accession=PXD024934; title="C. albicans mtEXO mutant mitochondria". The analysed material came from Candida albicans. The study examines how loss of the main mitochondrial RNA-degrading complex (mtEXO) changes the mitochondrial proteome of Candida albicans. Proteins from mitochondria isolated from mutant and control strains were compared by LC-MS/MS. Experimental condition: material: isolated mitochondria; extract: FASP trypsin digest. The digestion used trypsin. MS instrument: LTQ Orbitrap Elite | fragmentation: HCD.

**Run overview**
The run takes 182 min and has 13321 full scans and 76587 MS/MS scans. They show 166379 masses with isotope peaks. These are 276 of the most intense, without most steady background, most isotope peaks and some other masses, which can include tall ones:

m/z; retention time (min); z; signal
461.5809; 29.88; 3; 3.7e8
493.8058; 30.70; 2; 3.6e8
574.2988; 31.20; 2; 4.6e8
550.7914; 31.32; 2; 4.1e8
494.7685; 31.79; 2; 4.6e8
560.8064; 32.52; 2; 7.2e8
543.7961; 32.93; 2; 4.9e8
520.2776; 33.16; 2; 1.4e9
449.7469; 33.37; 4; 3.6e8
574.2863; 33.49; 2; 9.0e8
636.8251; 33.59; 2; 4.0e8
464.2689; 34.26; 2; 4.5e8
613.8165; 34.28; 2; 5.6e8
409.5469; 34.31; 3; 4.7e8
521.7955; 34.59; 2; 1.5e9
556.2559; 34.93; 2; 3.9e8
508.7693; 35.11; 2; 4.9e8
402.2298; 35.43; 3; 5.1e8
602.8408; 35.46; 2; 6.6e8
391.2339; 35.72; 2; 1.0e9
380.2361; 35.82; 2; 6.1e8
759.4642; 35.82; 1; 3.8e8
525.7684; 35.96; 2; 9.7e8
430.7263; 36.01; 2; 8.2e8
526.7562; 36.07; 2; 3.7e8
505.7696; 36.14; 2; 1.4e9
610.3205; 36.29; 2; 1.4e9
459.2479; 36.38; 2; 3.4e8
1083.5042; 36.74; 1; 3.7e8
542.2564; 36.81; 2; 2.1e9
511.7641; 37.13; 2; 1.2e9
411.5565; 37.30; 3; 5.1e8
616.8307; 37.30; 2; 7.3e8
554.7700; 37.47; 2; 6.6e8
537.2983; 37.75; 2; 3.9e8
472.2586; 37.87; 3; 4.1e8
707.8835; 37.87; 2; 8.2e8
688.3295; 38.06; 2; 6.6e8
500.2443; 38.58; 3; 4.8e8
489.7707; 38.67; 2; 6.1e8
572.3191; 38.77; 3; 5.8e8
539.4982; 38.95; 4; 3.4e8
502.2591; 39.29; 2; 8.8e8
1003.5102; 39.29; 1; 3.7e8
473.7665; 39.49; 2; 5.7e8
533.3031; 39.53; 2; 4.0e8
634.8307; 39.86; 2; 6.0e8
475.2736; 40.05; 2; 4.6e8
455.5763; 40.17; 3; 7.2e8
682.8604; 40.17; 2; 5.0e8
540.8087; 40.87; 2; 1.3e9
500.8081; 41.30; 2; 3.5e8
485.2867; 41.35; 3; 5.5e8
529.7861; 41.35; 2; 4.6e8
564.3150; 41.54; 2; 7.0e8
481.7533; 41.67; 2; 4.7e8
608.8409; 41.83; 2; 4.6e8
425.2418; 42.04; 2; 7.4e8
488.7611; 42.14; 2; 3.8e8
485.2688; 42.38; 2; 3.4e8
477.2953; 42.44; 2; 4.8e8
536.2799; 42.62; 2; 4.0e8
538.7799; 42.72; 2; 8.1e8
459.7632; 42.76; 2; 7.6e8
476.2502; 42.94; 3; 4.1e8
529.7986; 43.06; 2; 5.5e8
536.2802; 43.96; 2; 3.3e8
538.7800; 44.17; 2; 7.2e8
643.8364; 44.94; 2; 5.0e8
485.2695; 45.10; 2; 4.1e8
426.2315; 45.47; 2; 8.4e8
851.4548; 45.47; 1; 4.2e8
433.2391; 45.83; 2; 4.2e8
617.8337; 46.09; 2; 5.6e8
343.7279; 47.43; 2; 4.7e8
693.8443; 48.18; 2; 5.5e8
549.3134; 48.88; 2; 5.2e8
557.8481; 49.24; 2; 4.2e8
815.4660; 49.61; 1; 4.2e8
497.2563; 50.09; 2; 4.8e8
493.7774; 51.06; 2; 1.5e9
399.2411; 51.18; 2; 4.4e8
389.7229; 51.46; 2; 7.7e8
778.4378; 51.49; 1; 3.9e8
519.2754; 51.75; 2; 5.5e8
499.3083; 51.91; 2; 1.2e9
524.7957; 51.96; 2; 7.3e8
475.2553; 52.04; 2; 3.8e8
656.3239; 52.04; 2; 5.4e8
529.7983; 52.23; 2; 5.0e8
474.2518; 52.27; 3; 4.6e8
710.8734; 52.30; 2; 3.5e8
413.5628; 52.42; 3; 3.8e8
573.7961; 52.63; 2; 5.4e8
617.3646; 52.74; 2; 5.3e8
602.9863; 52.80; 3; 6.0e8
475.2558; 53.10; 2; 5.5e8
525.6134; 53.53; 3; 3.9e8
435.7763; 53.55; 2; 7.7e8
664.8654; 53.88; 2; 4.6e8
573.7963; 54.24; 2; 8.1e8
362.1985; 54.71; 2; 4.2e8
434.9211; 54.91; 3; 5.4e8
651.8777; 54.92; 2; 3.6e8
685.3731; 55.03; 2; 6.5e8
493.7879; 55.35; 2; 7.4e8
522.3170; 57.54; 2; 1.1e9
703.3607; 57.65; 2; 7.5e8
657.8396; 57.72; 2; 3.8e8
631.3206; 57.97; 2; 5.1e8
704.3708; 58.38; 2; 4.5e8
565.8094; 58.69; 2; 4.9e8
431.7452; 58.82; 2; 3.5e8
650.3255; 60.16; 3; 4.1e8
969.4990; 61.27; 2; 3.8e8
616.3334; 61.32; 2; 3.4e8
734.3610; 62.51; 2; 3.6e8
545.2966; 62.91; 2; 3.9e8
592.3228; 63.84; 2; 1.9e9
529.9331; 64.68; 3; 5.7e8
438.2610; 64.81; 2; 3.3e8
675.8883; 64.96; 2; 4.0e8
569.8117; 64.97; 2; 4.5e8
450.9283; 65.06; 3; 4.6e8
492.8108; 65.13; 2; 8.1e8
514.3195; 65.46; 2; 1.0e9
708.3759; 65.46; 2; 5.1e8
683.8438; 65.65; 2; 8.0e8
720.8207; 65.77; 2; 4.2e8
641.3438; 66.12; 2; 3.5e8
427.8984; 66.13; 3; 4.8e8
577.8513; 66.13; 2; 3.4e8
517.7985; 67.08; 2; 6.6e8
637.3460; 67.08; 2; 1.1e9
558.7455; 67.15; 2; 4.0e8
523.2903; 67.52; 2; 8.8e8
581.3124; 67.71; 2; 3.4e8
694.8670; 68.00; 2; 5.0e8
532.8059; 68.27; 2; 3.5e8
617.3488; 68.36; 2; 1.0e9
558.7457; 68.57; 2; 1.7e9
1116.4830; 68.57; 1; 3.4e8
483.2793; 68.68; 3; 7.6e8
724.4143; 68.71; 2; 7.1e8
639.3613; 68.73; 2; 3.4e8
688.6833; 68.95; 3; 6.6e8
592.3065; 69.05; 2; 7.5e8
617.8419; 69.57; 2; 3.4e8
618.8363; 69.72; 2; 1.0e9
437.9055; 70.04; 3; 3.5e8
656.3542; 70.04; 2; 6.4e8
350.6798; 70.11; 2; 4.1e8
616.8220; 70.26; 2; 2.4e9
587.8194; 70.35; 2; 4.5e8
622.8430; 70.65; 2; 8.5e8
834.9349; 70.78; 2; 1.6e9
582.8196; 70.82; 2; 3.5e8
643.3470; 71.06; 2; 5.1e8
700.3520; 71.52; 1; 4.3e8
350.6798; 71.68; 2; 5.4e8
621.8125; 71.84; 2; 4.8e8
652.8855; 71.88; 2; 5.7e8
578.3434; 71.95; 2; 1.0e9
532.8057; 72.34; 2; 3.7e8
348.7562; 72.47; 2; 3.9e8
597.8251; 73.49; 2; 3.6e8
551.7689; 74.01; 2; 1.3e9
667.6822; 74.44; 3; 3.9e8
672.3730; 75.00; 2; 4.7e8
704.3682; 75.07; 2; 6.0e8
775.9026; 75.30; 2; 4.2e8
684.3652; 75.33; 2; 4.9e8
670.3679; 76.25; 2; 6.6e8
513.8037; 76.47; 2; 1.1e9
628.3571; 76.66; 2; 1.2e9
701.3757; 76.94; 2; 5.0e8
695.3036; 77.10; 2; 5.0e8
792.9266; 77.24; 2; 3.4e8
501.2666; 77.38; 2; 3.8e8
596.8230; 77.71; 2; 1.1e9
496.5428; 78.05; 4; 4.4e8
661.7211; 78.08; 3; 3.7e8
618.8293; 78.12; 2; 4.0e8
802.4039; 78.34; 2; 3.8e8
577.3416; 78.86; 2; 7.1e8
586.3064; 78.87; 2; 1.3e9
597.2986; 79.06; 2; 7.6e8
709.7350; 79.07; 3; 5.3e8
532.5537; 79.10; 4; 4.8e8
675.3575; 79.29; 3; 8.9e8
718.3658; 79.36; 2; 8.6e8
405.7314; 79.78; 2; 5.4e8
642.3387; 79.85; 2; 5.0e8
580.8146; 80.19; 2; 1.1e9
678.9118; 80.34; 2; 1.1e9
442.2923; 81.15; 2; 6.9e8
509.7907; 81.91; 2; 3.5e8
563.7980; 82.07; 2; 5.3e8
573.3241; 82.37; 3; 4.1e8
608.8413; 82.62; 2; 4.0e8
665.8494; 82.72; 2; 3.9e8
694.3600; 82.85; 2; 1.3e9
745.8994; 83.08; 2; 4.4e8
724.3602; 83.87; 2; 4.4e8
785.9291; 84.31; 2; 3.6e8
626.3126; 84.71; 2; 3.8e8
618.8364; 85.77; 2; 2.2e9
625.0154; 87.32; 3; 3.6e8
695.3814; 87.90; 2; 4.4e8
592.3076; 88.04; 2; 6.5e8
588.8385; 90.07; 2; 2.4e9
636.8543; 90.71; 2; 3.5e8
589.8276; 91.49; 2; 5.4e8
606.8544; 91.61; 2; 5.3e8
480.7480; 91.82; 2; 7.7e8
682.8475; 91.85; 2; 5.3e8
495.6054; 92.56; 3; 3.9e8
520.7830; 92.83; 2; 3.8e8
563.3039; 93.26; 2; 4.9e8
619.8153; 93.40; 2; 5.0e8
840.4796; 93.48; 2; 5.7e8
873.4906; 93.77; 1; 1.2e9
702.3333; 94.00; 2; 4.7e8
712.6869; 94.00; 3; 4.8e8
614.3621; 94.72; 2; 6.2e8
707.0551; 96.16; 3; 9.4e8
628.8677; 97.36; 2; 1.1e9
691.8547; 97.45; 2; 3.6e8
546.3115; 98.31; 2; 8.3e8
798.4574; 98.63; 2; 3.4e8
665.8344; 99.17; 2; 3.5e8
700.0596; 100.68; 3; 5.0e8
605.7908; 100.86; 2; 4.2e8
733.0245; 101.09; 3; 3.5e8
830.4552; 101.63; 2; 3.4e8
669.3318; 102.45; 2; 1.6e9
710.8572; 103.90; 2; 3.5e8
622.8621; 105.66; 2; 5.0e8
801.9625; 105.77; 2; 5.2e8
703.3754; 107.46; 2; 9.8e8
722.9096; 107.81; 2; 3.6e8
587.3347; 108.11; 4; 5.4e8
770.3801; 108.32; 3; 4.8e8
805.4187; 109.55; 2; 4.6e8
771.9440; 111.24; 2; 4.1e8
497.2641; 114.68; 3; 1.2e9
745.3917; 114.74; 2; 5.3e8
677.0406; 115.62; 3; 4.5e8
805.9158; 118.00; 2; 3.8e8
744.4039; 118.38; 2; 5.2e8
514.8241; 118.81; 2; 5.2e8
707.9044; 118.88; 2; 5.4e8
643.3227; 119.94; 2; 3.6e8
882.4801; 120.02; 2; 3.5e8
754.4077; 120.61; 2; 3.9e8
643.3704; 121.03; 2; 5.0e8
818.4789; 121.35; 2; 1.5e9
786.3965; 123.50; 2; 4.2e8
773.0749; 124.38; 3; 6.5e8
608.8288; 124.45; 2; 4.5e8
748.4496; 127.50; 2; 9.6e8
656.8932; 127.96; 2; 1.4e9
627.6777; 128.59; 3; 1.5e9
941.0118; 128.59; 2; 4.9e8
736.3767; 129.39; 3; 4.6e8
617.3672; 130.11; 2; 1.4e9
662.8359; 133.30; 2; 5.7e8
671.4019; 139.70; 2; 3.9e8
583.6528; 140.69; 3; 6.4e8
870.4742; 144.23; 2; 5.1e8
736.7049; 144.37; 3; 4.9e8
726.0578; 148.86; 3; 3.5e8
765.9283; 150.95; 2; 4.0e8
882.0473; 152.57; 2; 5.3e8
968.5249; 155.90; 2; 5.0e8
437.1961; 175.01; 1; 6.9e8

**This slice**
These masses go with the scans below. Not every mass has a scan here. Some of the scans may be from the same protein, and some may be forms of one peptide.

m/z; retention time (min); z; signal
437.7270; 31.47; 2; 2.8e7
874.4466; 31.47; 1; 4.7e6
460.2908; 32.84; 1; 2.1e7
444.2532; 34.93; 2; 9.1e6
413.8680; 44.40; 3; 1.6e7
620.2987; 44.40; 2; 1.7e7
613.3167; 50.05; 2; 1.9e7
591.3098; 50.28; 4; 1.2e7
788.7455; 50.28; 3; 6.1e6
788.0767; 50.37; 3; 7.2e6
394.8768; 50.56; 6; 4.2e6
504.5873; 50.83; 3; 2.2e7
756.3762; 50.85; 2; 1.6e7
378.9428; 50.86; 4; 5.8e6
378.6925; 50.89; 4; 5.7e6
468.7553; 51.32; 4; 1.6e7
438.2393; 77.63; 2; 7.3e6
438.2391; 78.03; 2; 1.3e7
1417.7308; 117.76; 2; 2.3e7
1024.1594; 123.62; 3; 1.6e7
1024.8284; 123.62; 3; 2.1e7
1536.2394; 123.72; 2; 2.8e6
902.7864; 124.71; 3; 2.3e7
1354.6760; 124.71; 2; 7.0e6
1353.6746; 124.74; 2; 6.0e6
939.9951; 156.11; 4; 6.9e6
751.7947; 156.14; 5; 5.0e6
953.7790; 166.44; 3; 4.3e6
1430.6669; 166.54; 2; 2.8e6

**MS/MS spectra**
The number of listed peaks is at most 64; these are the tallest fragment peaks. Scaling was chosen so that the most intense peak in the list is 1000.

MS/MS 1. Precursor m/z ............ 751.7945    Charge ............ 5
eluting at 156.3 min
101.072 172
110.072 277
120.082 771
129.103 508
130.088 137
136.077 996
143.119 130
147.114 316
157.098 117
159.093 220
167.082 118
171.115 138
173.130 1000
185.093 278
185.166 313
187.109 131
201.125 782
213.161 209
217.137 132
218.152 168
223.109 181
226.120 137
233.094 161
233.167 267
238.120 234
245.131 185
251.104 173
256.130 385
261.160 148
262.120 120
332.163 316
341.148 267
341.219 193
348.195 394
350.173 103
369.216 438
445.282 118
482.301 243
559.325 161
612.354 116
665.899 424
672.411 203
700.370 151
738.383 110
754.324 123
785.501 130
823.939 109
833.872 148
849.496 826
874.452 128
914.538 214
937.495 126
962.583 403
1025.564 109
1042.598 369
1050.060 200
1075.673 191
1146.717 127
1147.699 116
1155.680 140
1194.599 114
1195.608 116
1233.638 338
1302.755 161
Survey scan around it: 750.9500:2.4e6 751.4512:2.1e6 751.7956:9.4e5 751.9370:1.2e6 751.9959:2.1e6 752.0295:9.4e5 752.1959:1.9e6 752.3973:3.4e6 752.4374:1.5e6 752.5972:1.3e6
What each peak is:
* 101.072 = imm(Q)
* 110.072 = imm(H)
* 120.082 = imm(F)
* 129.103 = y1-H2O
* 130.088 = y1-NH3
* 136.077 = imm(Y)
* 147.114 = y1
* 223.109 = a2
* 233.094 = b2-H2O
* 251.104 = b2
* 332.163 = b3-H2O
* 341.148 = internal-PQD
* 350.173 = b3
* 612.354 = y5
* 700.370 = y18+++
* 937.495 = y16++
* 1050.060 = y18++
* 1195.608 = b12-H2O
* 1233.638 = y10
Candidates, best first: {"YSVLSLIDGAHGIGC[+57.0215]IPQDLGNLKPDFYVTNLHK": "tentative, 60%"}
Source protein: Aminotransferase class V domain-containing protein (CAALFM_C102970WA, A0A1D8PCX5), if the peptide is right

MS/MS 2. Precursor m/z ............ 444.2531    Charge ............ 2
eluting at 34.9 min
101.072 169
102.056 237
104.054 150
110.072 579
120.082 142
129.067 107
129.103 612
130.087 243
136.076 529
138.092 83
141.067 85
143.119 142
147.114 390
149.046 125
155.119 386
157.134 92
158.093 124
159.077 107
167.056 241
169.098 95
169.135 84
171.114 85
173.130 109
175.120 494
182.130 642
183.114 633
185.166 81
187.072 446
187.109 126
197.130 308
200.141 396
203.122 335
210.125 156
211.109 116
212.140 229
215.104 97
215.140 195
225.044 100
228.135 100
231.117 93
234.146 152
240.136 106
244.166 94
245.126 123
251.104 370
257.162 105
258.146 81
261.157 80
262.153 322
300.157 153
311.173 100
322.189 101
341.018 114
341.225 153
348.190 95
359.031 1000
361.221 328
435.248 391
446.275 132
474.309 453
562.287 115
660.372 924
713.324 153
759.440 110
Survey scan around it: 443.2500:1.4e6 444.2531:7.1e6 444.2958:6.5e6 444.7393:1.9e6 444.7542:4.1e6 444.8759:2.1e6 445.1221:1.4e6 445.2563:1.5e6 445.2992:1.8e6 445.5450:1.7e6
What each peak is:
* 101.072 = a1
* 102.056 = imm(E)
* 158.093 = y1-NH3
* 175.120 = y1
* 200.141 = a2
* 210.125 = b2-H2O
* 211.109 = b2-NH3
* 228.135 = b2
* 245.126 = y2-NH3
* 257.162 = a3
* 262.153 = y2
* 300.157 = internal-GEL
* 361.221 = y3
* 435.248 = parent-H2O++
* 474.309 = y4
* 660.372 = y6
* 759.440 = y7
Candidates, best first: {"QVGELVSR": "confident, 99%"}
Source protein: Aminotransferase class V domain-containing protein (CAALFM_C102970WA, A0A1D8PCX5)

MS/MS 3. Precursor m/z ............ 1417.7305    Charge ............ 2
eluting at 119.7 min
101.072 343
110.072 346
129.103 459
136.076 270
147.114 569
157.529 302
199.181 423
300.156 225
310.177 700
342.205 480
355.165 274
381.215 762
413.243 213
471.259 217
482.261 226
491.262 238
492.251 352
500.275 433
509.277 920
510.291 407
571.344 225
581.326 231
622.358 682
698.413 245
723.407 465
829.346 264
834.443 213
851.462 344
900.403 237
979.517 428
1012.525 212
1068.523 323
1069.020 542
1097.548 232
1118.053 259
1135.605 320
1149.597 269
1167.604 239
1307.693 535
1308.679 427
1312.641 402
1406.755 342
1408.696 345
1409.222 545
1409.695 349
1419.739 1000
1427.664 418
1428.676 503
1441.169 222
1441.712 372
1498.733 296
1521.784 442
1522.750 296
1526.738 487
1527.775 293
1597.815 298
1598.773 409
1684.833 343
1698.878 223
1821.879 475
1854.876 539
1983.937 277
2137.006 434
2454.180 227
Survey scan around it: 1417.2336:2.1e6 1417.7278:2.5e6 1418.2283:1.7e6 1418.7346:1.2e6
What each peak is: none made
Candidates, best first: unidentified
Several fragments fit a peptide of similar m/z: LLDASVVGQEHYDVATGVQQTLQAYK/2 at m/z 1417.23, with y1 147.114, y2 310.177, b3 342.205, y3 381.215, b5 500.275, y5 622.358, b7 698.413, y6 723.407, y7 851.462, y8 979.517, b10 1012.525, y10 1135.605, b11 1149.597, y12 1307.693, y13 1406.755, y14 1521.784, b14 1526.738

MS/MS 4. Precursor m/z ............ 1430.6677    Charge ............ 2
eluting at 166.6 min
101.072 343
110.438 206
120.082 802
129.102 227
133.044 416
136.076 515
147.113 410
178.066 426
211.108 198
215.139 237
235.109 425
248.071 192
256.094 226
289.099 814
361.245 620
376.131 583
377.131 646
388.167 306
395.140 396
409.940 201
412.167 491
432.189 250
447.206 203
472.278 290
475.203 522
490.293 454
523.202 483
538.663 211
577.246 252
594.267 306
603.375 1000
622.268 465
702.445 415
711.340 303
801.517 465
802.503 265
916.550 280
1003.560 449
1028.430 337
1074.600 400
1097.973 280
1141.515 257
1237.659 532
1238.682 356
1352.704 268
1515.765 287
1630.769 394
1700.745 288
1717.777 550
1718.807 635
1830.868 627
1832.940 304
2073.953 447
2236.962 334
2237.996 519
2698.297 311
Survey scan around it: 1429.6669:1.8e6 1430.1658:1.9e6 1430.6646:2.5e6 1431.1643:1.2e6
What each peak is:
* 101.072 = imm(Q)
* 120.082 = imm(F)
* 129.102 = y1-H2O
* 133.044 = imm(C(cam))
* 136.076 = imm(Y)
* 147.113 = y1
* 215.139 = internal-TL
* 235.109 = b2
* 248.071 = internal-SC[+57.0215]
* 289.099 = internal-C[+57.0215]Q
* 361.245 = y3
* 376.131 = internal-SC[+57.0215]Q
* 377.131 = b3-H2O
* 388.167 = internal-C[+57.0215]QV
* 395.140 = b3
* 472.278 = y4-H2O
* 475.203 = internal-SC[+57.0215]QV
* 490.293 = y4
* 523.202 = b4
* 603.375 = y5
* 622.268 = b5
* 702.445 = y6
* 801.517 = y7
* 916.550 = y8
* 1003.560 = y9
* 1028.430 = b8
* 1074.600 = y10
* 1141.515 = b9
* 1237.659 = y11
* 1352.704 = y12
* 1515.765 = y13
* 1630.769 = y14
* 1830.868 = y16
* 2073.953 = y18
Candidates, best first: {"FSC[+57.0215]QVYNELSDYDYASDVVLETLK at M+2": "confident, 99%"}
Source protein: Aminotransferase class V domain-containing protein (CAALFM_C102970WA, A0A1D8PCX5)

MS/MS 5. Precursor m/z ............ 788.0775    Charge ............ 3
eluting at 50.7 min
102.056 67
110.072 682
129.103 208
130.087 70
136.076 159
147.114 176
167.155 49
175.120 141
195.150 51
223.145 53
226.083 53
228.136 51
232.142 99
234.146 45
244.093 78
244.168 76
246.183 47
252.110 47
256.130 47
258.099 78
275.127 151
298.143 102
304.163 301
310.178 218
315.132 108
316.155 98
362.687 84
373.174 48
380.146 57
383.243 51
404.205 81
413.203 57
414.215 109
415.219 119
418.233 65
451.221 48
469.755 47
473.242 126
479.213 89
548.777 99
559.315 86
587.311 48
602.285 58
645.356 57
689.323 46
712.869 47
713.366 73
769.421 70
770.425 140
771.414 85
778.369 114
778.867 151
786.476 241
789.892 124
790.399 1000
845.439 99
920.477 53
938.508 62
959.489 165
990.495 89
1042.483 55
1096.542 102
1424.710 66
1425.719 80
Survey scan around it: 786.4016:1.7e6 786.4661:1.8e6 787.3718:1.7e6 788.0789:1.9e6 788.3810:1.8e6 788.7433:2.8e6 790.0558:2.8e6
What each peak is:
* 102.056 = imm(E)
* 110.072 = imm(H)
* 129.103 = y1-H2O
* 130.087 = y1-NH3
* 136.076 = imm(Y)
* 147.114 = y1
* 246.183 = y2
* 275.127 = b2
* 362.687 = b6++
* 383.243 = y3
* 404.205 = b7-H2O++
* 469.755 = b8++
* 559.315 = a5
* 587.311 = b5
* 712.869 = y12++
* 713.366 = y12++ isotope
* 938.508 = b8
* 990.495 = y8
Candidates, best first: {"HHNVVHTLPISHSYLEDHVK": "fairly confident, 90%"}
Source protein: Aminotransferase class V domain-containing protein (CAALFM_C102970WA, A0A1D8PCX5)

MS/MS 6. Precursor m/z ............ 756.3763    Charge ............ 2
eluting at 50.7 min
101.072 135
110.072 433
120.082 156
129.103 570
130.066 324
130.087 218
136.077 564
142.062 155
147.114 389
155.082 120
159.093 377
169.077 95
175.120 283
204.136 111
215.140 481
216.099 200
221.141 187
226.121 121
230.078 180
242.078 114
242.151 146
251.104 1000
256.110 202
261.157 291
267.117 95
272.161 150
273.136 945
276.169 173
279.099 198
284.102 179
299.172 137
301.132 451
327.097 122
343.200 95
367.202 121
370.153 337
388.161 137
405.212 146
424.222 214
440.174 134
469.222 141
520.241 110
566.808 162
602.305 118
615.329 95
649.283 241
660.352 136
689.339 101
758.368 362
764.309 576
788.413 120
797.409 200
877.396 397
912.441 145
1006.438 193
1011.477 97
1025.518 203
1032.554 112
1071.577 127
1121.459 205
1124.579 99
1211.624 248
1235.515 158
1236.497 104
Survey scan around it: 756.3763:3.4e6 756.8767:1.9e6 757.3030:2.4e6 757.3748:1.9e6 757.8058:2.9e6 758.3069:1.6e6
What each peak is:
* 110.072 = imm(H)
* 129.103 = y1-H2O
* 130.087 = y1-NH3
* 136.077 = imm(Y)
* 147.114 = y1
* 159.093 = imm(W)
* 261.157 = y2
* 273.136 = a2
* 284.102 = b2-NH3
* 301.132 = b2
* 370.153 = b3-H2O
* 388.161 = b3
* 424.222 = y3
* 469.222 = b4-H2O
* 660.352 = y5
* 797.409 = y6
* 912.441 = y7
* 1025.518 = y8
* 1124.579 = y9
* 1211.624 = y10
Candidates, best first: {"NWSVIDHHVYNK": "confident, 99%"}
Source protein: Aminotransferase class V domain-containing protein (CAALFM_C102970WA, A0A1D8PCX5)
Further peaks fit a co-eluting peptide: DYNDEIDEDETR/2 at m/z 757.30, with y1 175.120, y2 276.169, b2 279.099, y3 405.212, y4 520.241, y5 649.283, y6 764.309, y7 877.396, y8 1006.438, y10 1235.515

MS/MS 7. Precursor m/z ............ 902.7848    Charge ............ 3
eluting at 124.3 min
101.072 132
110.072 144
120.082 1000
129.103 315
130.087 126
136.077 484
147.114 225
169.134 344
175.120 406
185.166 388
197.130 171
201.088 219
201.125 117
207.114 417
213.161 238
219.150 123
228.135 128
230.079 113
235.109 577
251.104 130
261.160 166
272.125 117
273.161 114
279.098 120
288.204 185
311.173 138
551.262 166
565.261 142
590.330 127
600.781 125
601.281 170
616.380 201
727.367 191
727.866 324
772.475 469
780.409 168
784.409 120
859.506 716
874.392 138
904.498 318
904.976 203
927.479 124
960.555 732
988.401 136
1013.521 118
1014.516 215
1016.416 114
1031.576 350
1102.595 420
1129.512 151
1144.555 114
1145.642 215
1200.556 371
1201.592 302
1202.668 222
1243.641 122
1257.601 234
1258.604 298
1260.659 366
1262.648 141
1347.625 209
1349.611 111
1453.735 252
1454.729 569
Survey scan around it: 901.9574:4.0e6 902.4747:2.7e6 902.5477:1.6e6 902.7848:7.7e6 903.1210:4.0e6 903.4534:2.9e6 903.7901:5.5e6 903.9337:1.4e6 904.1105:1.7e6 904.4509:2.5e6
What each peak is:
* 110.072 = imm(H)
* 120.082 = imm(F)
* 136.077 = imm(Y)
* 175.120 = y1
* 185.166 = a2
* 213.161 = b2
* 228.135 = internal-LN
* 230.079 = internal-DN
* 251.104 = internal-DY-CO
* 279.098 = internal-DY
* 288.204 = y2
* 565.261 = b9++
* 600.781 = b10++
* 601.281 = b10++ isotope
* 616.380 = y5
* 772.475 = y7
* 780.409 = y15-H2O++
* 859.506 = y8
* 960.555 = y9
* 1129.512 = b9
* 1145.642 = y11
* 1200.556 = b10
* 1243.641 = y12-NH3
* 1257.601 = b23-H2O++
* 1260.659 = y12
* 1347.625 = b11
Candidates, best first: {"VLNC[+57.0215]DYHNLAFVDNATSGVNTILR": "confident, 99%"}
Source protein: Aminotransferase class V domain-containing protein (CAALFM_C102970WA, A0A1D8PCX5)

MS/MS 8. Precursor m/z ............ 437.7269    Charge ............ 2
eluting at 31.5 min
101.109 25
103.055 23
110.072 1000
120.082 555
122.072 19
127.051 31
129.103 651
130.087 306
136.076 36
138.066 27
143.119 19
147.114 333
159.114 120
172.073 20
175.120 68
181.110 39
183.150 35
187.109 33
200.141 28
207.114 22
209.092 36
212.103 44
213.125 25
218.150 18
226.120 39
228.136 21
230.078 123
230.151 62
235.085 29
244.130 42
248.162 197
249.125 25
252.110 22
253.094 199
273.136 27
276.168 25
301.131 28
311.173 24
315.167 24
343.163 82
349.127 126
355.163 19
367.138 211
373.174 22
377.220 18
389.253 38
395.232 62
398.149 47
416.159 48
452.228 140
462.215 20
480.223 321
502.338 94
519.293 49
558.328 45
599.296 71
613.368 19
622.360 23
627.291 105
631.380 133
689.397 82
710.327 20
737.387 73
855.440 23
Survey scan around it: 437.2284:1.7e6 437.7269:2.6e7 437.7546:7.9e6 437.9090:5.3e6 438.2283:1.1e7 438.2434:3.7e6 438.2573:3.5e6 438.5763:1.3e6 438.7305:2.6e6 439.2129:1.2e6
What each peak is:
* 101.109 = imm(K)
* 110.072 = imm(H)
* 120.082 = imm(F)
* 129.103 = y1-H2O
* 130.087 = y1-NH3
* 147.114 = y1
* 200.141 = internal-NL-CO
* 228.136 = internal-NL
* 230.078 = internal-DN
* 230.151 = y2-H2O
* 235.085 = b2-H2O
* 248.162 = y2
* 249.125 = internal-FT
* 253.094 = b2
* 343.163 = internal-DNL
* 349.127 = b3-H2O
* 367.138 = b3
* 377.220 = y3-H2O
* 395.232 = y3
* 452.228 = a4
* 462.215 = b4-H2O
* 480.223 = b4
* 599.296 = a5
* 622.360 = y5
* 627.291 = b5
* 710.327 = b6-H2O
* 737.387 = y6
Candidates, best first: {"HDNLFTK": "confident, 99%"}
Source protein: Protein BIG1 (ABG1, A0A1D8PIH3)

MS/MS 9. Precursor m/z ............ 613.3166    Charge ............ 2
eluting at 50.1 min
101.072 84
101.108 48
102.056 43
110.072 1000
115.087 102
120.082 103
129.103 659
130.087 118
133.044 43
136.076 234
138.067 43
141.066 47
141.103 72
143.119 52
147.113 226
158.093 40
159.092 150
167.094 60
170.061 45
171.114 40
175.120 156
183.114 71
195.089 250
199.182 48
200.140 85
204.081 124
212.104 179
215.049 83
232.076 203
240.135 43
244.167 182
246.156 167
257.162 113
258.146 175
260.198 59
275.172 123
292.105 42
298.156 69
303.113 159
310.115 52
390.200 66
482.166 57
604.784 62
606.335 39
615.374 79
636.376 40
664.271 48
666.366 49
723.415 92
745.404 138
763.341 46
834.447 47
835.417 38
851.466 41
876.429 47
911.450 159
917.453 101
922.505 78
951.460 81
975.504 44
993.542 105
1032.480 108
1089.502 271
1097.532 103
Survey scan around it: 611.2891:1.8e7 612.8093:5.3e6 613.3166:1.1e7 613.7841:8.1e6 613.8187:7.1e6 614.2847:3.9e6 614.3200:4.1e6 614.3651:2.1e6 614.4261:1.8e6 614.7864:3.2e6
What each peak is:
* 101.072 = imm(Q)
* 101.108 = a1
* 129.103 = y1-H2O
* 130.087 = y1-NH3
* 136.076 = imm(Y)
* 147.113 = y1
* 159.092 = imm(W)
* 257.162 = y2-H2O
* 258.146 = y2-NH3
* 275.172 = y2
* 298.156 = b2-NH3
* 390.200 = y3
* 911.450 = y8
* 951.460 = b8
* 1097.532 = y9
Candidates, best first: {"KWGTSYLDQK": "confident, 99%"}
Source protein: Aminotransferase class V domain-containing protein (CAALFM_C102970WA, A0A1D8PCX5)

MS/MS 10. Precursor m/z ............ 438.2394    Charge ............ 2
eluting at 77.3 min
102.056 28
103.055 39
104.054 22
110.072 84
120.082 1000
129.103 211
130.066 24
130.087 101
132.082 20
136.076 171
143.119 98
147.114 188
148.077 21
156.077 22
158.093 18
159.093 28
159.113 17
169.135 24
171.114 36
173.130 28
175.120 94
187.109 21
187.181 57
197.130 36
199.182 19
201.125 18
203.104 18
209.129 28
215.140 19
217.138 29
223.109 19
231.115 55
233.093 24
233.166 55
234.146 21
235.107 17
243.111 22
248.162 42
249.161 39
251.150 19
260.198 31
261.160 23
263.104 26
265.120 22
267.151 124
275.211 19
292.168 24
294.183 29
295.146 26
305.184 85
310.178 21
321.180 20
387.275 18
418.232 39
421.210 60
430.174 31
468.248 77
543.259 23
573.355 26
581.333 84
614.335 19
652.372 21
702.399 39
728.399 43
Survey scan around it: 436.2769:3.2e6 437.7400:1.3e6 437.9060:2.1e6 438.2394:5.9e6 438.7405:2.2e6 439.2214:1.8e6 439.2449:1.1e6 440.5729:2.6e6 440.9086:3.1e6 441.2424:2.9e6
What each peak is:
* 120.082 = imm(F)
* 129.103 = y1-H2O
* 130.087 = y1-NH3
* 136.076 = imm(Y)
* 147.114 = y1
* 233.166 = internal-FL-CO
* 248.162 = y2
* 261.160 = internal-FL
* 267.151 = a2
* 295.146 = b2
* 305.184 = y3
* 468.248 = y4
* 581.333 = y5
* 728.399 = y6
Candidates, best first: {"FFLYGTK": "confident, 99%"}
Source protein: Aminotransferase class V domain-containing protein (CAALFM_C102970WA, A0A1D8PCX5)

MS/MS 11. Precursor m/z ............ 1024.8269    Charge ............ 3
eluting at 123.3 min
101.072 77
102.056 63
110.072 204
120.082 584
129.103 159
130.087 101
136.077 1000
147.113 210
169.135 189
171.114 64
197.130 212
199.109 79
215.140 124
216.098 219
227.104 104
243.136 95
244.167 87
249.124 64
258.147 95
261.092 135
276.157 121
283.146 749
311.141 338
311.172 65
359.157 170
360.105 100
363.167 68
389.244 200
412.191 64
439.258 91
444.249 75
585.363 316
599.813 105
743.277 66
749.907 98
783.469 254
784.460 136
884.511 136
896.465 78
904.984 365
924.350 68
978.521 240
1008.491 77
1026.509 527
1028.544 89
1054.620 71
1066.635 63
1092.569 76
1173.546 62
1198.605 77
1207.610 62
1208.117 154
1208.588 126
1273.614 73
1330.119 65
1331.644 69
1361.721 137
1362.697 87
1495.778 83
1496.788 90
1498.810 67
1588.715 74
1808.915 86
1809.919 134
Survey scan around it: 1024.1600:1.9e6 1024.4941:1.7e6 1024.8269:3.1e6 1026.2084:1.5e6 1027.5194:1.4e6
What each peak is:
* 102.056 = imm(E)
* 110.072 = imm(H)
* 120.082 = imm(F)
* 129.103 = y1-H2O
* 130.087 = y1-NH3
* 136.077 = imm(Y)
* 147.113 = y1
* 169.135 = internal-PV-CO
* 171.114 = internal-GL
* 197.130 = internal-PV
* 199.109 = internal-TP
* 215.140 = internal-LT
* 216.098 = internal-TN
* 243.136 = internal-LE
* 249.124 = internal-FT
* 258.147 = y2-H2O
* 276.157 = y2
* 283.146 = a2
* 311.141 = b2
* 311.172 = internal-PVN
* 360.105 = internal-DDE
* 363.167 = internal-FTN
* 389.244 = y3
* 412.191 = b3
* 439.258 = internal-PVLE
* 585.363 = y5
* 749.907 = y14++
* 783.469 = y7
* 884.511 = y8
* 896.465 = y17-NH3++
* 904.984 = y17++
* 978.521 = y18++
* 1054.620 = y10
* 1092.569 = y20++
* 1198.605 = y22-H2O++
* 1207.610 = y22++
* 1208.117 = y22++ isotope
* 1330.119 = y24++
* 1361.721 = y13
* 1498.810 = y14
Candidates, best first: {"YFTNMDDEVFPVNHGSYGLTPTPVLEK at M+2": "fairly confident, 90%", "YFTN[+0.9840]MDDEVFPVNHGSYGLTPTPVLEK at M+1": "doubtful, 10%"}
Source protein: Aminotransferase class V domain-containing protein (CAALFM_C102970WA, A0A1D8PCX5)

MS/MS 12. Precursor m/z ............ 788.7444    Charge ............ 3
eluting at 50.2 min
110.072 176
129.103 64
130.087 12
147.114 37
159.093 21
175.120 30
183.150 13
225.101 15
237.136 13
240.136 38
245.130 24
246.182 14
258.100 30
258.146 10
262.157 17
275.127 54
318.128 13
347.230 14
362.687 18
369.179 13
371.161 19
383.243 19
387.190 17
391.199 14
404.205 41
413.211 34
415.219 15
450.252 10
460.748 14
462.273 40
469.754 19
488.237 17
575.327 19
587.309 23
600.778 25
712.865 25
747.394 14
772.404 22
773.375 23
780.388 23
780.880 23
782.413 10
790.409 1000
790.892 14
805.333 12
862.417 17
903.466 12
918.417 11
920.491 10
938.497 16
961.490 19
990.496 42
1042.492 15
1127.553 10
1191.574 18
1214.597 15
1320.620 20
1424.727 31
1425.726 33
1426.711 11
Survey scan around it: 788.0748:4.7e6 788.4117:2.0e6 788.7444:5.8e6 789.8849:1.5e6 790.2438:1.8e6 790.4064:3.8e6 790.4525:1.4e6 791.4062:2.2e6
What each peak is:
* 110.072 = imm(H)
* 129.103 = y1-H2O
* 130.087 = y1-NH3
* 147.114 = y1
* 246.182 = y2
* 275.127 = b2
* 362.687 = b6++
* 371.161 = b3-H2O
* 383.243 = y3
* 404.205 = b7-H2O++
* 413.211 = b7++
* 450.252 = internal-HNVV
* 460.748 = b8-H2O++
* 469.754 = b8++
* 488.237 = b4
* 587.309 = b5
* 712.865 = y12++
* 903.466 = y7
* 920.491 = b8-H2O
* 938.497 = b8
* 990.496 = y8
* 1127.553 = y9
* 1214.597 = y10
* 1424.727 = y12
* 1425.726 = y12 isotope
Candidates, best first: {"HHNVVHTLPISHSYLEDHVK at M+2": "confident, 99%"}
Source protein: Aminotransferase class V domain-containing protein (CAALFM_C102970WA, A0A1D8PCX5)

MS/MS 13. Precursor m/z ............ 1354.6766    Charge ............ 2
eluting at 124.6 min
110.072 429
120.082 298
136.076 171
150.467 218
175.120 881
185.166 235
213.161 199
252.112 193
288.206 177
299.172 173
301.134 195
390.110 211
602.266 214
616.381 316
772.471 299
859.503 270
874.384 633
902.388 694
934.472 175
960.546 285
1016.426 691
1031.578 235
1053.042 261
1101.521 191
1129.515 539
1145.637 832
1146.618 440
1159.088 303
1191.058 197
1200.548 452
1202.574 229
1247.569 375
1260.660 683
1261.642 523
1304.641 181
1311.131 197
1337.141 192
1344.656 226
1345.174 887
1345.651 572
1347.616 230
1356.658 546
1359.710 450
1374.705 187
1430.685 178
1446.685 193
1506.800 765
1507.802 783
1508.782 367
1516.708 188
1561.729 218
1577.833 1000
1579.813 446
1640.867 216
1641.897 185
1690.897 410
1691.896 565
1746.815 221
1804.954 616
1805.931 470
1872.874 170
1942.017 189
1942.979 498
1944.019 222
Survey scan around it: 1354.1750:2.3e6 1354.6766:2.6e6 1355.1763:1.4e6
What each peak is:
* 110.072 = imm(H)
* 120.082 = imm(F)
* 136.076 = imm(Y)
* 175.120 = y1
* 185.166 = a2
* 213.161 = b2
* 252.112 = internal-HN
* 288.206 = y2
* 299.172 = internal-NLA
* 390.110 = internal-NC[+57.0215]D
* 602.266 = b5
* 616.381 = y5
* 772.471 = y7
* 859.503 = y8
* 902.388 = b7
* 960.546 = y9
* 1016.426 = b8
* 1031.578 = y10
* 1053.042 = y19++
* 1101.521 = a9
* 1129.515 = b9
* 1145.637 = y11
* 1200.548 = b10
* 1260.660 = y12
* 1344.656 = parent-H2O++
* 1345.174 = parent-NH3++
* 1347.616 = b11
* 1359.710 = y13
* 1446.685 = b12
* 1506.800 = y14
* 1507.802 = y14 isotope
* 1561.729 = b13
* 1577.833 = y15
* 1690.897 = y16
* 1691.896 = y16 isotope
* 1746.815 = b15
* 1804.954 = y17
* 1942.017 = y18
Candidates, best first: {"VLNC[+57.0215]DYHNLAFVDNATSGVNTILR at M+2": "confident, 99%"}
Source protein: Aminotransferase class V domain-containing protein (CAALFM_C102970WA, A0A1D8PCX5)

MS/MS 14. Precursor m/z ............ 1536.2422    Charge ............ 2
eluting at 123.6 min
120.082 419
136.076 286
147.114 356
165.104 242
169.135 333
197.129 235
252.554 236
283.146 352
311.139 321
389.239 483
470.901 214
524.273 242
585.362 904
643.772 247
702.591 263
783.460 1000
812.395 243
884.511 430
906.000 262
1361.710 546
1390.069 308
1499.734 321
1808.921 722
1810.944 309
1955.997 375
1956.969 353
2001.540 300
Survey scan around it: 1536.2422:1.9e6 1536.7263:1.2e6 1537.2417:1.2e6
What each peak is:
* 120.082 = imm(F)
* 136.076 = imm(Y)
* 147.114 = y1
* 169.135 = internal-PV-CO
* 197.129 = internal-PV
* 283.146 = a2
* 311.139 = b2
* 389.239 = y3
* 585.362 = y5
* 783.460 = y7
* 884.511 = y8
* 1361.710 = y13
* 1955.997 = y18
Candidates, best first: {"YFTNMDDEVFPVNHGSYGLTPTPVLEK at M+1": "fairly confident, 90%"}
Source protein: Aminotransferase class V domain-containing protein (CAALFM_C102970WA, A0A1D8PCX5)

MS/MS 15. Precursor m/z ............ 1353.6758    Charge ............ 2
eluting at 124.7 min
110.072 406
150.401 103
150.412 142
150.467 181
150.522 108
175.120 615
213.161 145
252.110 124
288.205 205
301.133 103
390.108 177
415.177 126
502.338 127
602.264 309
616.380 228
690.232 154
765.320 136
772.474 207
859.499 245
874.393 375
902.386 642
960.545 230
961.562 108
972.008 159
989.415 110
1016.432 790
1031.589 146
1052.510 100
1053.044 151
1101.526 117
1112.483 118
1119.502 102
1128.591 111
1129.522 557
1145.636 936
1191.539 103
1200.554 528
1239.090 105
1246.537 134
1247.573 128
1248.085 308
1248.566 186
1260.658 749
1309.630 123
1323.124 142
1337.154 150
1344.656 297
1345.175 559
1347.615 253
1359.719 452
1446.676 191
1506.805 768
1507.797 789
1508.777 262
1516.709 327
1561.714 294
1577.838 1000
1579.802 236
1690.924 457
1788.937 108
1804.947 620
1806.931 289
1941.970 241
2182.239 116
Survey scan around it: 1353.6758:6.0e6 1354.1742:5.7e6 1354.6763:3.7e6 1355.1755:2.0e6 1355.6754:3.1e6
The same neutral mass as scan 7, at another charge and at about the same time. Recurring here: that scan's y1, y2, y5, y7, y8, y9, y11 and y12.
What each peak is:
* 110.072 = imm(H)
* 175.120 = y1
* 213.161 = b2
* 252.110 = internal-HN
* 288.205 = y2
* 301.133 = internal-YH
* 390.108 = internal-NC[+57.0215]D
* 415.177 = internal-YHN
* 502.338 = y4
* 602.264 = b5
* 616.380 = y5
* 765.320 = b6
* 772.474 = y7
* 859.499 = y8
* 874.393 = a7
* 902.386 = b7
* 960.545 = y9
* 1016.432 = b8
* 1031.589 = y10
* 1053.044 = y19++
* 1101.526 = a9
* 1112.483 = b9-NH3
* 1128.591 = y11-NH3
* 1129.522 = b9
* 1145.636 = y11
* 1200.554 = b10
* 1239.090 = y22-NH3++
* 1260.658 = y12
* 1344.656 = parent-H2O++
* 1345.175 = parent-NH3++
* 1347.615 = b11
* 1359.719 = y13
* 1446.676 = b12
* 1506.805 = y14
* 1507.797 = y14 isotope
* 1561.714 = b13
* 1577.838 = y15
* 1690.924 = y16
* 1804.947 = y17
Candidates, best first: {"VLNC[+57.0215]DYHNLAFVDNATSGVNTILR": "confident, 99%"}
Source protein: Aminotransferase class V domain-containing protein (CAALFM_C102970WA, A0A1D8PCX5)

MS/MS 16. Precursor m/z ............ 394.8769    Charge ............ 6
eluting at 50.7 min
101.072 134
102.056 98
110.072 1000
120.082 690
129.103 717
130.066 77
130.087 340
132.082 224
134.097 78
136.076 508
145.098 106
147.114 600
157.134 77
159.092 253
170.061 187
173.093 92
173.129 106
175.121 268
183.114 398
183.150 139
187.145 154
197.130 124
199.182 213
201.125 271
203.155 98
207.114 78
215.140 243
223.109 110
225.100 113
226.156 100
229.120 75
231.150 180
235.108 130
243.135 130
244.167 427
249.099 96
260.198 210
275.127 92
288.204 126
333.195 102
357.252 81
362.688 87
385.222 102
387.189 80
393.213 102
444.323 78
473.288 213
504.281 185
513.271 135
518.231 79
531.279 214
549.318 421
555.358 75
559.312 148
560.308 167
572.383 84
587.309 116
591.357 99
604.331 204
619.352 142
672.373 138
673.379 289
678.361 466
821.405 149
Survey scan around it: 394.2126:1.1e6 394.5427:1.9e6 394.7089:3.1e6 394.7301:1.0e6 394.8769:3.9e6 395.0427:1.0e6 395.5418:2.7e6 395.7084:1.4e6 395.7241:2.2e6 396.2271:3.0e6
What each peak is: none made
Candidates, best first: unassigned

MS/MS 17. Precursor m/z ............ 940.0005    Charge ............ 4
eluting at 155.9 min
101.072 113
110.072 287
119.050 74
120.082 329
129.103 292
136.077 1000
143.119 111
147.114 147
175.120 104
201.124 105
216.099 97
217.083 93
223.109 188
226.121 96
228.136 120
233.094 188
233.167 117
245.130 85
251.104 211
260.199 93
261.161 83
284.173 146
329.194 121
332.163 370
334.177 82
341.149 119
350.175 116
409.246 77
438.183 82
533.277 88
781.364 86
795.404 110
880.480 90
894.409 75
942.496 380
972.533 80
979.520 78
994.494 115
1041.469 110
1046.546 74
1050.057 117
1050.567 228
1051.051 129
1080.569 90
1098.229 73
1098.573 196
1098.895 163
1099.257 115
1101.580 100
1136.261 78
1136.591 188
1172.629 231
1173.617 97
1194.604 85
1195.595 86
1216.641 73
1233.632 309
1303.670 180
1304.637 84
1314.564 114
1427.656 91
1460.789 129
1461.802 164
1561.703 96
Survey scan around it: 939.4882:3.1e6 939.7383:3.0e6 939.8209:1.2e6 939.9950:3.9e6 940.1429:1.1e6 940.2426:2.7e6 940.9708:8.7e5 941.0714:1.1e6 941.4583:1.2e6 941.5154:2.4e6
What each peak is:
* 101.072 = imm(Q)
* 110.072 = imm(H)
* 120.082 = imm(F)
* 129.103 = y1-H2O
* 136.077 = imm(Y)
* 147.114 = y1
* 201.124 = internal-LS
* 216.099 = internal-TN
* 223.109 = a2
* 226.121 = internal-PQ
* 228.136 = internal-NL
* 233.094 = b2-H2O
* 251.104 = b2
* 284.173 = y2
* 332.163 = b3-H2O
* 341.149 = internal-PQD
* 350.175 = b3
* 1046.546 = b20-H2O++
* 1050.057 = y18++
* 1050.567 = y18++ isotope
* 1098.229 = y30+++
* 1136.591 = y9
* 1233.632 = y10
Candidates, best first: {"YSVLSLIDGAHGIGC[+57.0215]IPQDLGNLKPDFYVTNLHK at M+2": "tentative, 45%", "YSVLSLIDGAHGIGC[+57.0215]IPQDLGN[+0.9840]LKPDFYVTNLHK at M+1": "doubtful, 15%"}
Source protein: Aminotransferase class V domain-containing protein (CAALFM_C102970WA, A0A1D8PCX5), if the peptide is right

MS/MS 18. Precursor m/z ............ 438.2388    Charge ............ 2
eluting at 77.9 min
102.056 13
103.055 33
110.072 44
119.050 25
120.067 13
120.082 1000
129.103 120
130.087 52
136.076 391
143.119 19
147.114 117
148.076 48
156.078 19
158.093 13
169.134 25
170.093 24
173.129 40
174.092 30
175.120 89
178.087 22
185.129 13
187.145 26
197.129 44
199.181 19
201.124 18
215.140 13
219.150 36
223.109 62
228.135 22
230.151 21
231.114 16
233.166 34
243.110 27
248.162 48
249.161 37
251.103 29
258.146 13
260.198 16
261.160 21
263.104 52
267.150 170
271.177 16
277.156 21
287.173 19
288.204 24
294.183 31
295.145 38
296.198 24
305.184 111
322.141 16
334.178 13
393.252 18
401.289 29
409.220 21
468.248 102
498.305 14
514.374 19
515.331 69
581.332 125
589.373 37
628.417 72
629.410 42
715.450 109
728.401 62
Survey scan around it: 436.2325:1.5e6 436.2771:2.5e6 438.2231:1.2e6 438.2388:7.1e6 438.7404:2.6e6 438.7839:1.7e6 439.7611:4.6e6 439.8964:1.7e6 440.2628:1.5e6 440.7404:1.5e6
The same precursor as scan 10. Recurring here: that scan's b2, y1, y2, y3, y4, y5 and y6.
What each peak is:
* 120.082 = imm(F)
* 129.103 = y1-H2O
* 130.087 = y1-NH3
* 136.076 = imm(Y)
* 147.114 = y1
* 230.151 = y2-H2O
* 233.166 = internal-FL-CO
* 248.162 = y2
* 249.161 = internal-LY-CO
* 261.160 = internal-FL
* 267.150 = a2
* 277.156 = internal-LY
* 287.173 = y3-H2O
* 295.145 = b2
* 305.184 = y3
* 322.141 = internal-YGT
* 334.178 = internal-LYG
* 468.248 = y4
* 581.332 = y5
* 728.401 = y6
Candidates, best first: {"FFLYGTK": "confident, 99%"}
Source protein: Aminotransferase class V domain-containing protein (CAALFM_C102970WA, A0A1D8PCX5)

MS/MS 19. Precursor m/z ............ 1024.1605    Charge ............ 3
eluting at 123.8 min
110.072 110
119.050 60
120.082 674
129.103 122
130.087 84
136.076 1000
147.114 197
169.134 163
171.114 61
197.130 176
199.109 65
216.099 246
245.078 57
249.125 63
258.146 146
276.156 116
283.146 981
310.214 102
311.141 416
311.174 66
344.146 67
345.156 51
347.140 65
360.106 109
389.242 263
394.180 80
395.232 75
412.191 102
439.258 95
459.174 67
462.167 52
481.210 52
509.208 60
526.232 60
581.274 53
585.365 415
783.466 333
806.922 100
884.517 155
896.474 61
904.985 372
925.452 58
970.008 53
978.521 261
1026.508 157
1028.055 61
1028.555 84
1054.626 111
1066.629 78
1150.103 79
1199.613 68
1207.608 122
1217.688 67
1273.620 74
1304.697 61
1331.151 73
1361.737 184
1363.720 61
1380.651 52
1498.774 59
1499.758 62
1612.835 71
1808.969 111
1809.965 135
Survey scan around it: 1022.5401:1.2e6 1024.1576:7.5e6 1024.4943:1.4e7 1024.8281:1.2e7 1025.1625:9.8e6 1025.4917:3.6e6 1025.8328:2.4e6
What each peak is:
* 110.072 = imm(H)
* 120.082 = imm(F)
* 129.103 = y1-H2O
* 130.087 = y1-NH3
* 136.076 = imm(Y)
* 147.114 = y1
* 169.134 = internal-PV-CO
* 171.114 = internal-GL
* 197.130 = internal-PV
* 199.109 = internal-TP
* 216.099 = internal-TN
* 245.078 = internal-DE
* 249.125 = internal-FT
* 258.146 = y2-H2O
* 276.156 = y2
* 283.146 = a2
* 310.214 = internal-PVL
* 311.141 = b2
* 311.174 = internal-PVN
* 344.146 = internal-DEV
* 347.140 = internal-TNM
* 360.106 = internal-DDE
* 389.242 = y3
* 394.180 = b3-H2O
* 395.232 = internal-PTPV
* 412.191 = b3
* 439.258 = internal-PVLE
* 459.174 = internal-DDEV
* 462.167 = internal-TNMD
* 509.208 = b4-NH3
* 526.232 = b4
* 585.365 = y5
* 783.466 = y7
* 806.922 = y15++
* 884.517 = y8
* 896.474 = y17-NH3++
* 904.985 = y17++
* 970.008 = y18-NH3++
* 978.521 = y18++
* 1028.055 = y19++
* 1028.555 = y19++ isotope
* 1054.626 = y10
* 1150.103 = y21++
* 1207.608 = y22++
* 1217.688 = y11
* 1361.737 = y13
* 1612.835 = y15
* 1808.969 = y17
* 1809.965 = y17 isotope
Candidates, best first: {"YFTNMDDEVFPVNHGSYGLTPTPVLEK": "confident, 99%"}
Source protein: Aminotransferase class V domain-containing protein (CAALFM_C102970WA, A0A1D8PCX5)

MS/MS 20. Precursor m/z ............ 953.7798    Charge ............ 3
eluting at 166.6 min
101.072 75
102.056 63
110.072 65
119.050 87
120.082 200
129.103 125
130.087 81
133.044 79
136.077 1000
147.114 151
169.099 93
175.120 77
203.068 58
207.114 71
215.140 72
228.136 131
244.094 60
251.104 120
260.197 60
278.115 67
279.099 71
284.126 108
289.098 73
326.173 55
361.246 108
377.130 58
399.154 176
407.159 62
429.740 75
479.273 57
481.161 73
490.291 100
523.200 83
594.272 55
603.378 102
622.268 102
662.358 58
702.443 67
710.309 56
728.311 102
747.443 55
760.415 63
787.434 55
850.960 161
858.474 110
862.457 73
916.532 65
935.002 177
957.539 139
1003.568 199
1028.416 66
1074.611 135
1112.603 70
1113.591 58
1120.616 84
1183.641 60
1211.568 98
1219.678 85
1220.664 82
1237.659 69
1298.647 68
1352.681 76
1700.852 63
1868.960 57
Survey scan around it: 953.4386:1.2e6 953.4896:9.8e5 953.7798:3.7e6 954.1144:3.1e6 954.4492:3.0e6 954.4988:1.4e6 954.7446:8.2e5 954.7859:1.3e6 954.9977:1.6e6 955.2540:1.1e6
What each peak is:
* 101.072 = imm(Q)
* 102.056 = imm(E)
* 120.082 = imm(F)
* 129.103 = y1-H2O
* 130.087 = y1-NH3
* 133.044 = imm(C(cam))
* 136.077 = imm(Y)
* 147.114 = y1
* 203.068 = internal-SD
* 207.114 = a2
* 215.140 = internal-TL
* 228.136 = internal-QV
* 244.094 = internal-NE
* 251.104 = internal-DY-CO
* 260.197 = y2
* 278.115 = internal-YN
* 279.099 = internal-DY
* 289.098 = internal-C[+57.0215]Q
* 361.246 = y3
* 377.130 = b3-H2O
* 407.159 = internal-YNE
* 481.161 = internal-SDYD
* 490.291 = y4
* 523.200 = b4
* 594.272 = a5
* 603.378 = y5
* 622.268 = b5
* 702.443 = y6
* 916.532 = y8
* 1003.568 = y9
* 1028.416 = b8
* 1074.611 = y10
* 1219.678 = y11-H2O
* 1220.664 = y11-NH3
* 1237.659 = y11
* 1352.681 = y12
Candidates, best first: {"FSC[+57.0215]QVYNELSDYDYASDVVLETLK at M+1": "confident, 99%"}
Source protein: Aminotransferase class V domain-containing protein (CAALFM_C102970WA, A0A1D8PCX5)

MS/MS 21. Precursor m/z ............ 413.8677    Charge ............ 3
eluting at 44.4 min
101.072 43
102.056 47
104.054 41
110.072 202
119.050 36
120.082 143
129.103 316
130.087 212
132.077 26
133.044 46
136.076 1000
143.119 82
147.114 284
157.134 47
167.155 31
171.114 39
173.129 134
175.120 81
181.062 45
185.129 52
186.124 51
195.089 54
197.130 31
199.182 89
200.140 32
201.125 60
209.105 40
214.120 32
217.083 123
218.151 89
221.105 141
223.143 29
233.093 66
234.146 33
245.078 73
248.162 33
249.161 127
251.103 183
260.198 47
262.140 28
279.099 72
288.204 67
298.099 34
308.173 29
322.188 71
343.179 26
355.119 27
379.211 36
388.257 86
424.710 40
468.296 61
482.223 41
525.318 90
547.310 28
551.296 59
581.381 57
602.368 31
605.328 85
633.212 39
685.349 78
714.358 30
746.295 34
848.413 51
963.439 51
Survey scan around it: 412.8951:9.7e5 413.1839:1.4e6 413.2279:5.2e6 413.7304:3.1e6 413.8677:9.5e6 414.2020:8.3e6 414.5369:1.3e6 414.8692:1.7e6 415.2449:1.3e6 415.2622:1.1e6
What each peak is:
* 110.072 = imm(H)
* 129.103 = y1-H2O
* 130.087 = y1-NH3
* 133.044 = imm(C(cam))
* 136.076 = imm(Y)
* 143.119 = internal-GL-CO
* 147.114 = y1
* 157.134 = internal-LA-CO
* 171.114 = internal-GL
* 185.129 = internal-LA
* 195.089 = internal-HG
* 200.140 = y2-H2O
* 201.125 = y2-NH3
* 218.151 = y2
* 249.161 = a2
* 251.103 = internal-YD-CO
* 279.099 = internal-YD
* 298.099 = internal-C[+57.0215]H
* 308.173 = internal-HGL
* 343.179 = y6++
* 355.119 = internal-C[+57.0215]HG
* 379.211 = internal-HGLA
* 388.257 = y4
* 424.710 = y7++
* 482.223 = y8++
* 525.318 = y5
* 685.349 = y6
* 848.413 = y7
* 963.439 = y8
Candidates, best first: {"IYDYC[+57.0215]HGLAK": "confident, 99%"}
Source protein: Aminotransferase class V domain-containing protein (CAALFM_C102970WA, A0A1D8PCX5)

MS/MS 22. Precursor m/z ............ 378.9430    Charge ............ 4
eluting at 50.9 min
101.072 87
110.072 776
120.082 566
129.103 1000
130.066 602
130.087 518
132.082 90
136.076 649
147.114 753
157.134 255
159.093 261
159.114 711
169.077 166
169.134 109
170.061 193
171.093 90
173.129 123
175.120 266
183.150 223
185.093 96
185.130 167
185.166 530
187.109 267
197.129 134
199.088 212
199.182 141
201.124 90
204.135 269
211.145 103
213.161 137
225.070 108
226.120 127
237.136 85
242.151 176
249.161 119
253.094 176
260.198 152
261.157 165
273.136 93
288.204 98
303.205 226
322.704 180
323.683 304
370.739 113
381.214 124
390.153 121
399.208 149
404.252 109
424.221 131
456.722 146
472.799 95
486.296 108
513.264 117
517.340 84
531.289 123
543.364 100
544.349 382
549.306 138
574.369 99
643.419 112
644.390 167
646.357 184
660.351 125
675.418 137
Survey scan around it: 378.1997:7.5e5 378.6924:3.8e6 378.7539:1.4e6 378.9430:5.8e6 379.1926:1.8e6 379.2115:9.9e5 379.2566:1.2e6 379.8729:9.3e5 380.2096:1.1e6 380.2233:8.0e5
What each peak is:
* 110.072 = imm(H)
* 129.103 = y1-H2O
* 130.087 = y1-NH3
* 136.076 = imm(Y)
* 147.114 = y1
* 159.093 = imm(W)
* 261.157 = y2
* 273.136 = a2
* 390.153 = internal-DHH
* 399.208 = y6++
* 424.221 = y3
* 456.722 = y7++
* 513.264 = y8++
* 660.351 = y5
Candidates, best first: {"NWSVIDHHVYNK at M+1": "confident, 99%"}
Source protein: Aminotransferase class V domain-containing protein (CAALFM_C102970WA, A0A1D8PCX5)

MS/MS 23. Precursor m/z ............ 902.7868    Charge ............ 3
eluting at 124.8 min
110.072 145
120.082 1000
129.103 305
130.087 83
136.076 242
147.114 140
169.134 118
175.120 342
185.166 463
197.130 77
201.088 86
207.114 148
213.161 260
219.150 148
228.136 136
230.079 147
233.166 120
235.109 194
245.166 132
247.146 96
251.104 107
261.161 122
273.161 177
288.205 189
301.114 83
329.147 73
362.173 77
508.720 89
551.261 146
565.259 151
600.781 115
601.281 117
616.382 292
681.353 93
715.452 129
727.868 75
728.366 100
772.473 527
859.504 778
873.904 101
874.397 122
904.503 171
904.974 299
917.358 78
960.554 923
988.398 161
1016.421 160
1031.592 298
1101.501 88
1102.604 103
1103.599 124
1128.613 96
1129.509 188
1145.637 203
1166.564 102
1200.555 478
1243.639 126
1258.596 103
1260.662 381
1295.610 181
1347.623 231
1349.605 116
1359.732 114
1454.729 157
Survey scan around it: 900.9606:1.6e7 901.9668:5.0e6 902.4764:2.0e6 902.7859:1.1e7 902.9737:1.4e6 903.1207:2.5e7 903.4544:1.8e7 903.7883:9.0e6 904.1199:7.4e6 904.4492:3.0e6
Same neutral mass as scan 15, at another charge and at about the same time. Shared peaks include scan 15's y5, y7, y8, y9, y10, y11, y12 and y13.
What each peak is:
* 110.072 = imm(H)
* 120.082 = imm(F)
* 136.076 = imm(Y)
* 175.120 = y1
* 185.166 = a2
* 213.161 = b2
* 219.150 = internal-FV-CO
* 228.136 = internal-LN
* 230.079 = internal-DN
* 247.146 = internal-FV
* 288.205 = y2
* 301.114 = internal-DNA
* 329.147 = internal-VDN
* 362.173 = internal-FVD
* 508.720 = b8++
* 565.259 = b9++
* 600.781 = b10++
* 601.281 = b10++ isotope
* 616.382 = y5
* 715.452 = y6
* 772.473 = y7
* 859.504 = y8
* 873.904 = b15++
* 960.554 = y9
* 1031.592 = y10
* 1128.613 = y11-NH3
* 1129.509 = b9
* 1145.637 = y11
* 1200.555 = b10
* 1243.639 = y12-NH3
* 1260.662 = y12
* 1347.623 = b11
* 1359.732 = y13
Candidates, best first: {"VLNC[+57.0215]DYHNLAFVDNATSGVNTILR": "confident, 99%"}
Source protein: Aminotransferase class V domain-containing protein (CAALFM_C102970WA, A0A1D8PCX5)

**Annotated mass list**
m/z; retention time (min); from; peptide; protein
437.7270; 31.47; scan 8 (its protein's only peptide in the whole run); HDNLFTK; ABG1 (rests on one peptide)
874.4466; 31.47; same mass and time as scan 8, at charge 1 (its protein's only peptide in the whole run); HDNLFTK; ABG1 (rests on one peptide)
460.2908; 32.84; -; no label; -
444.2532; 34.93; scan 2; QVGELVSR; Aminotransferase class V domain-containing protein (A0A1D8PCX5)
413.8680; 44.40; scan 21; IYDYC[+57.0215]HGLAK; Aminotransferase class V domain-containing protein (A0A1D8PCX5)
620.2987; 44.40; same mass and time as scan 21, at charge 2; IYDYC[+57.0215]HGLAK; Aminotransferase class V domain-containing protein (A0A1D8PCX5)
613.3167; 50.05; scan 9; KWGTSYLDQK; Aminotransferase class V domain-containing protein (A0A1D8PCX5)
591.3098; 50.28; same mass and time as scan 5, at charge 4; HHNVVHTLPISHSYLEDHVK; Aminotransferase class V domain-containing protein (A0A1D8PCX5)
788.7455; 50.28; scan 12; HHNVVHTLPISHSYLEDHVK at M+2; Aminotransferase class V domain-containing protein (A0A1D8PCX5)
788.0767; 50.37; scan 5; HHNVVHTLPISHSYLEDHVK; Aminotransferase class V domain-containing protein (A0A1D8PCX5)
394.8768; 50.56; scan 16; no label; -
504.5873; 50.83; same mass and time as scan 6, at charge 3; NWSVIDHHVYNK; Aminotransferase class V domain-containing protein (A0A1D8PCX5)
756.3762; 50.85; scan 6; NWSVIDHHVYNK; Aminotransferase class V domain-containing protein (A0A1D8PCX5)
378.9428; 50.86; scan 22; NWSVIDHHVYNK at M+1; Aminotransferase class V domain-containing protein (A0A1D8PCX5)
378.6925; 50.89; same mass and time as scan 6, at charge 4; NWSVIDHHVYNK; Aminotransferase class V domain-containing protein (A0A1D8PCX5)
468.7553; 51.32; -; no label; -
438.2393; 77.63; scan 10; FFLYGTK; Aminotransferase class V domain-containing protein (A0A1D8PCX5)
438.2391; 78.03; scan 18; FFLYGTK; Aminotransferase class V domain-containing protein (A0A1D8PCX5)
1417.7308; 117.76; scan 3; no label; -
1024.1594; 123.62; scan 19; YFTNMDDEVFPVNHGSYGLTPTPVLEK; Aminotransferase class V domain-containing protein (A0A1D8PCX5)
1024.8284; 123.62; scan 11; YFTNMDDEVFPVNHGSYGLTPTPVLEK at M+2; Aminotransferase class V domain-containing protein (A0A1D8PCX5)
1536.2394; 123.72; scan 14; YFTNMDDEVFPVNHGSYGLTPTPVLEK at M+1; Aminotransferase class V domain-containing protein (A0A1D8PCX5)
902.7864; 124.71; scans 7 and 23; VLNC[+57.0215]DYHNLAFVDNATSGVNTILR; Aminotransferase class V domain-containing protein (A0A1D8PCX5)
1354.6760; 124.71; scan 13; VLNC[+57.0215]DYHNLAFVDNATSGVNTILR at M+2; Aminotransferase class V domain-containing protein (A0A1D8PCX5)
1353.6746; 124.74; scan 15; VLNC[+57.0215]DYHNLAFVDNATSGVNTILR; Aminotransferase class V domain-containing protein (A0A1D8PCX5)
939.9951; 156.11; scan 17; YSVLSLIDGAHGIGC[+57.0215]IPQDLGNLKPDFYVTNLHK at M+2 (only a guess); Aminotransferase class V domain-containing protein (A0A1D8PCX5), if the peptide is right
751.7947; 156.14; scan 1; YSVLSLIDGAHGIGC[+57.0215]IPQDLGNLKPDFYVTNLHK (uncertain); Aminotransferase class V domain-containing protein (A0A1D8PCX5), if the peptide is right
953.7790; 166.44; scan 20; FSC[+57.0215]QVYNELSDYDYASDVVLETLK at M+1; Aminotransferase class V domain-containing protein (A0A1D8PCX5)
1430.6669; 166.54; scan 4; FSC[+57.0215]QVYNELSDYDYASDVVLETLK at M+2; Aminotransferase class V domain-containing protein (A0A1D8PCX5)

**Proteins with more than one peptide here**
- Scans 2, 4, 5, 6, 7, 9, 10, 11, 12, 13, 14, 15, 18, 19, 20, 21, 22 and 23: 9 peptides of Aminotransferase class V domain-containing protein (CAALFM_C102970WA, A0A1D8PCX5). These scans cover residues 16-42, 76-99, 239-258, 272-278, 303-330, 354-365 and 386-409 of its 421 residues. Scans 1 and 17 may belong here too.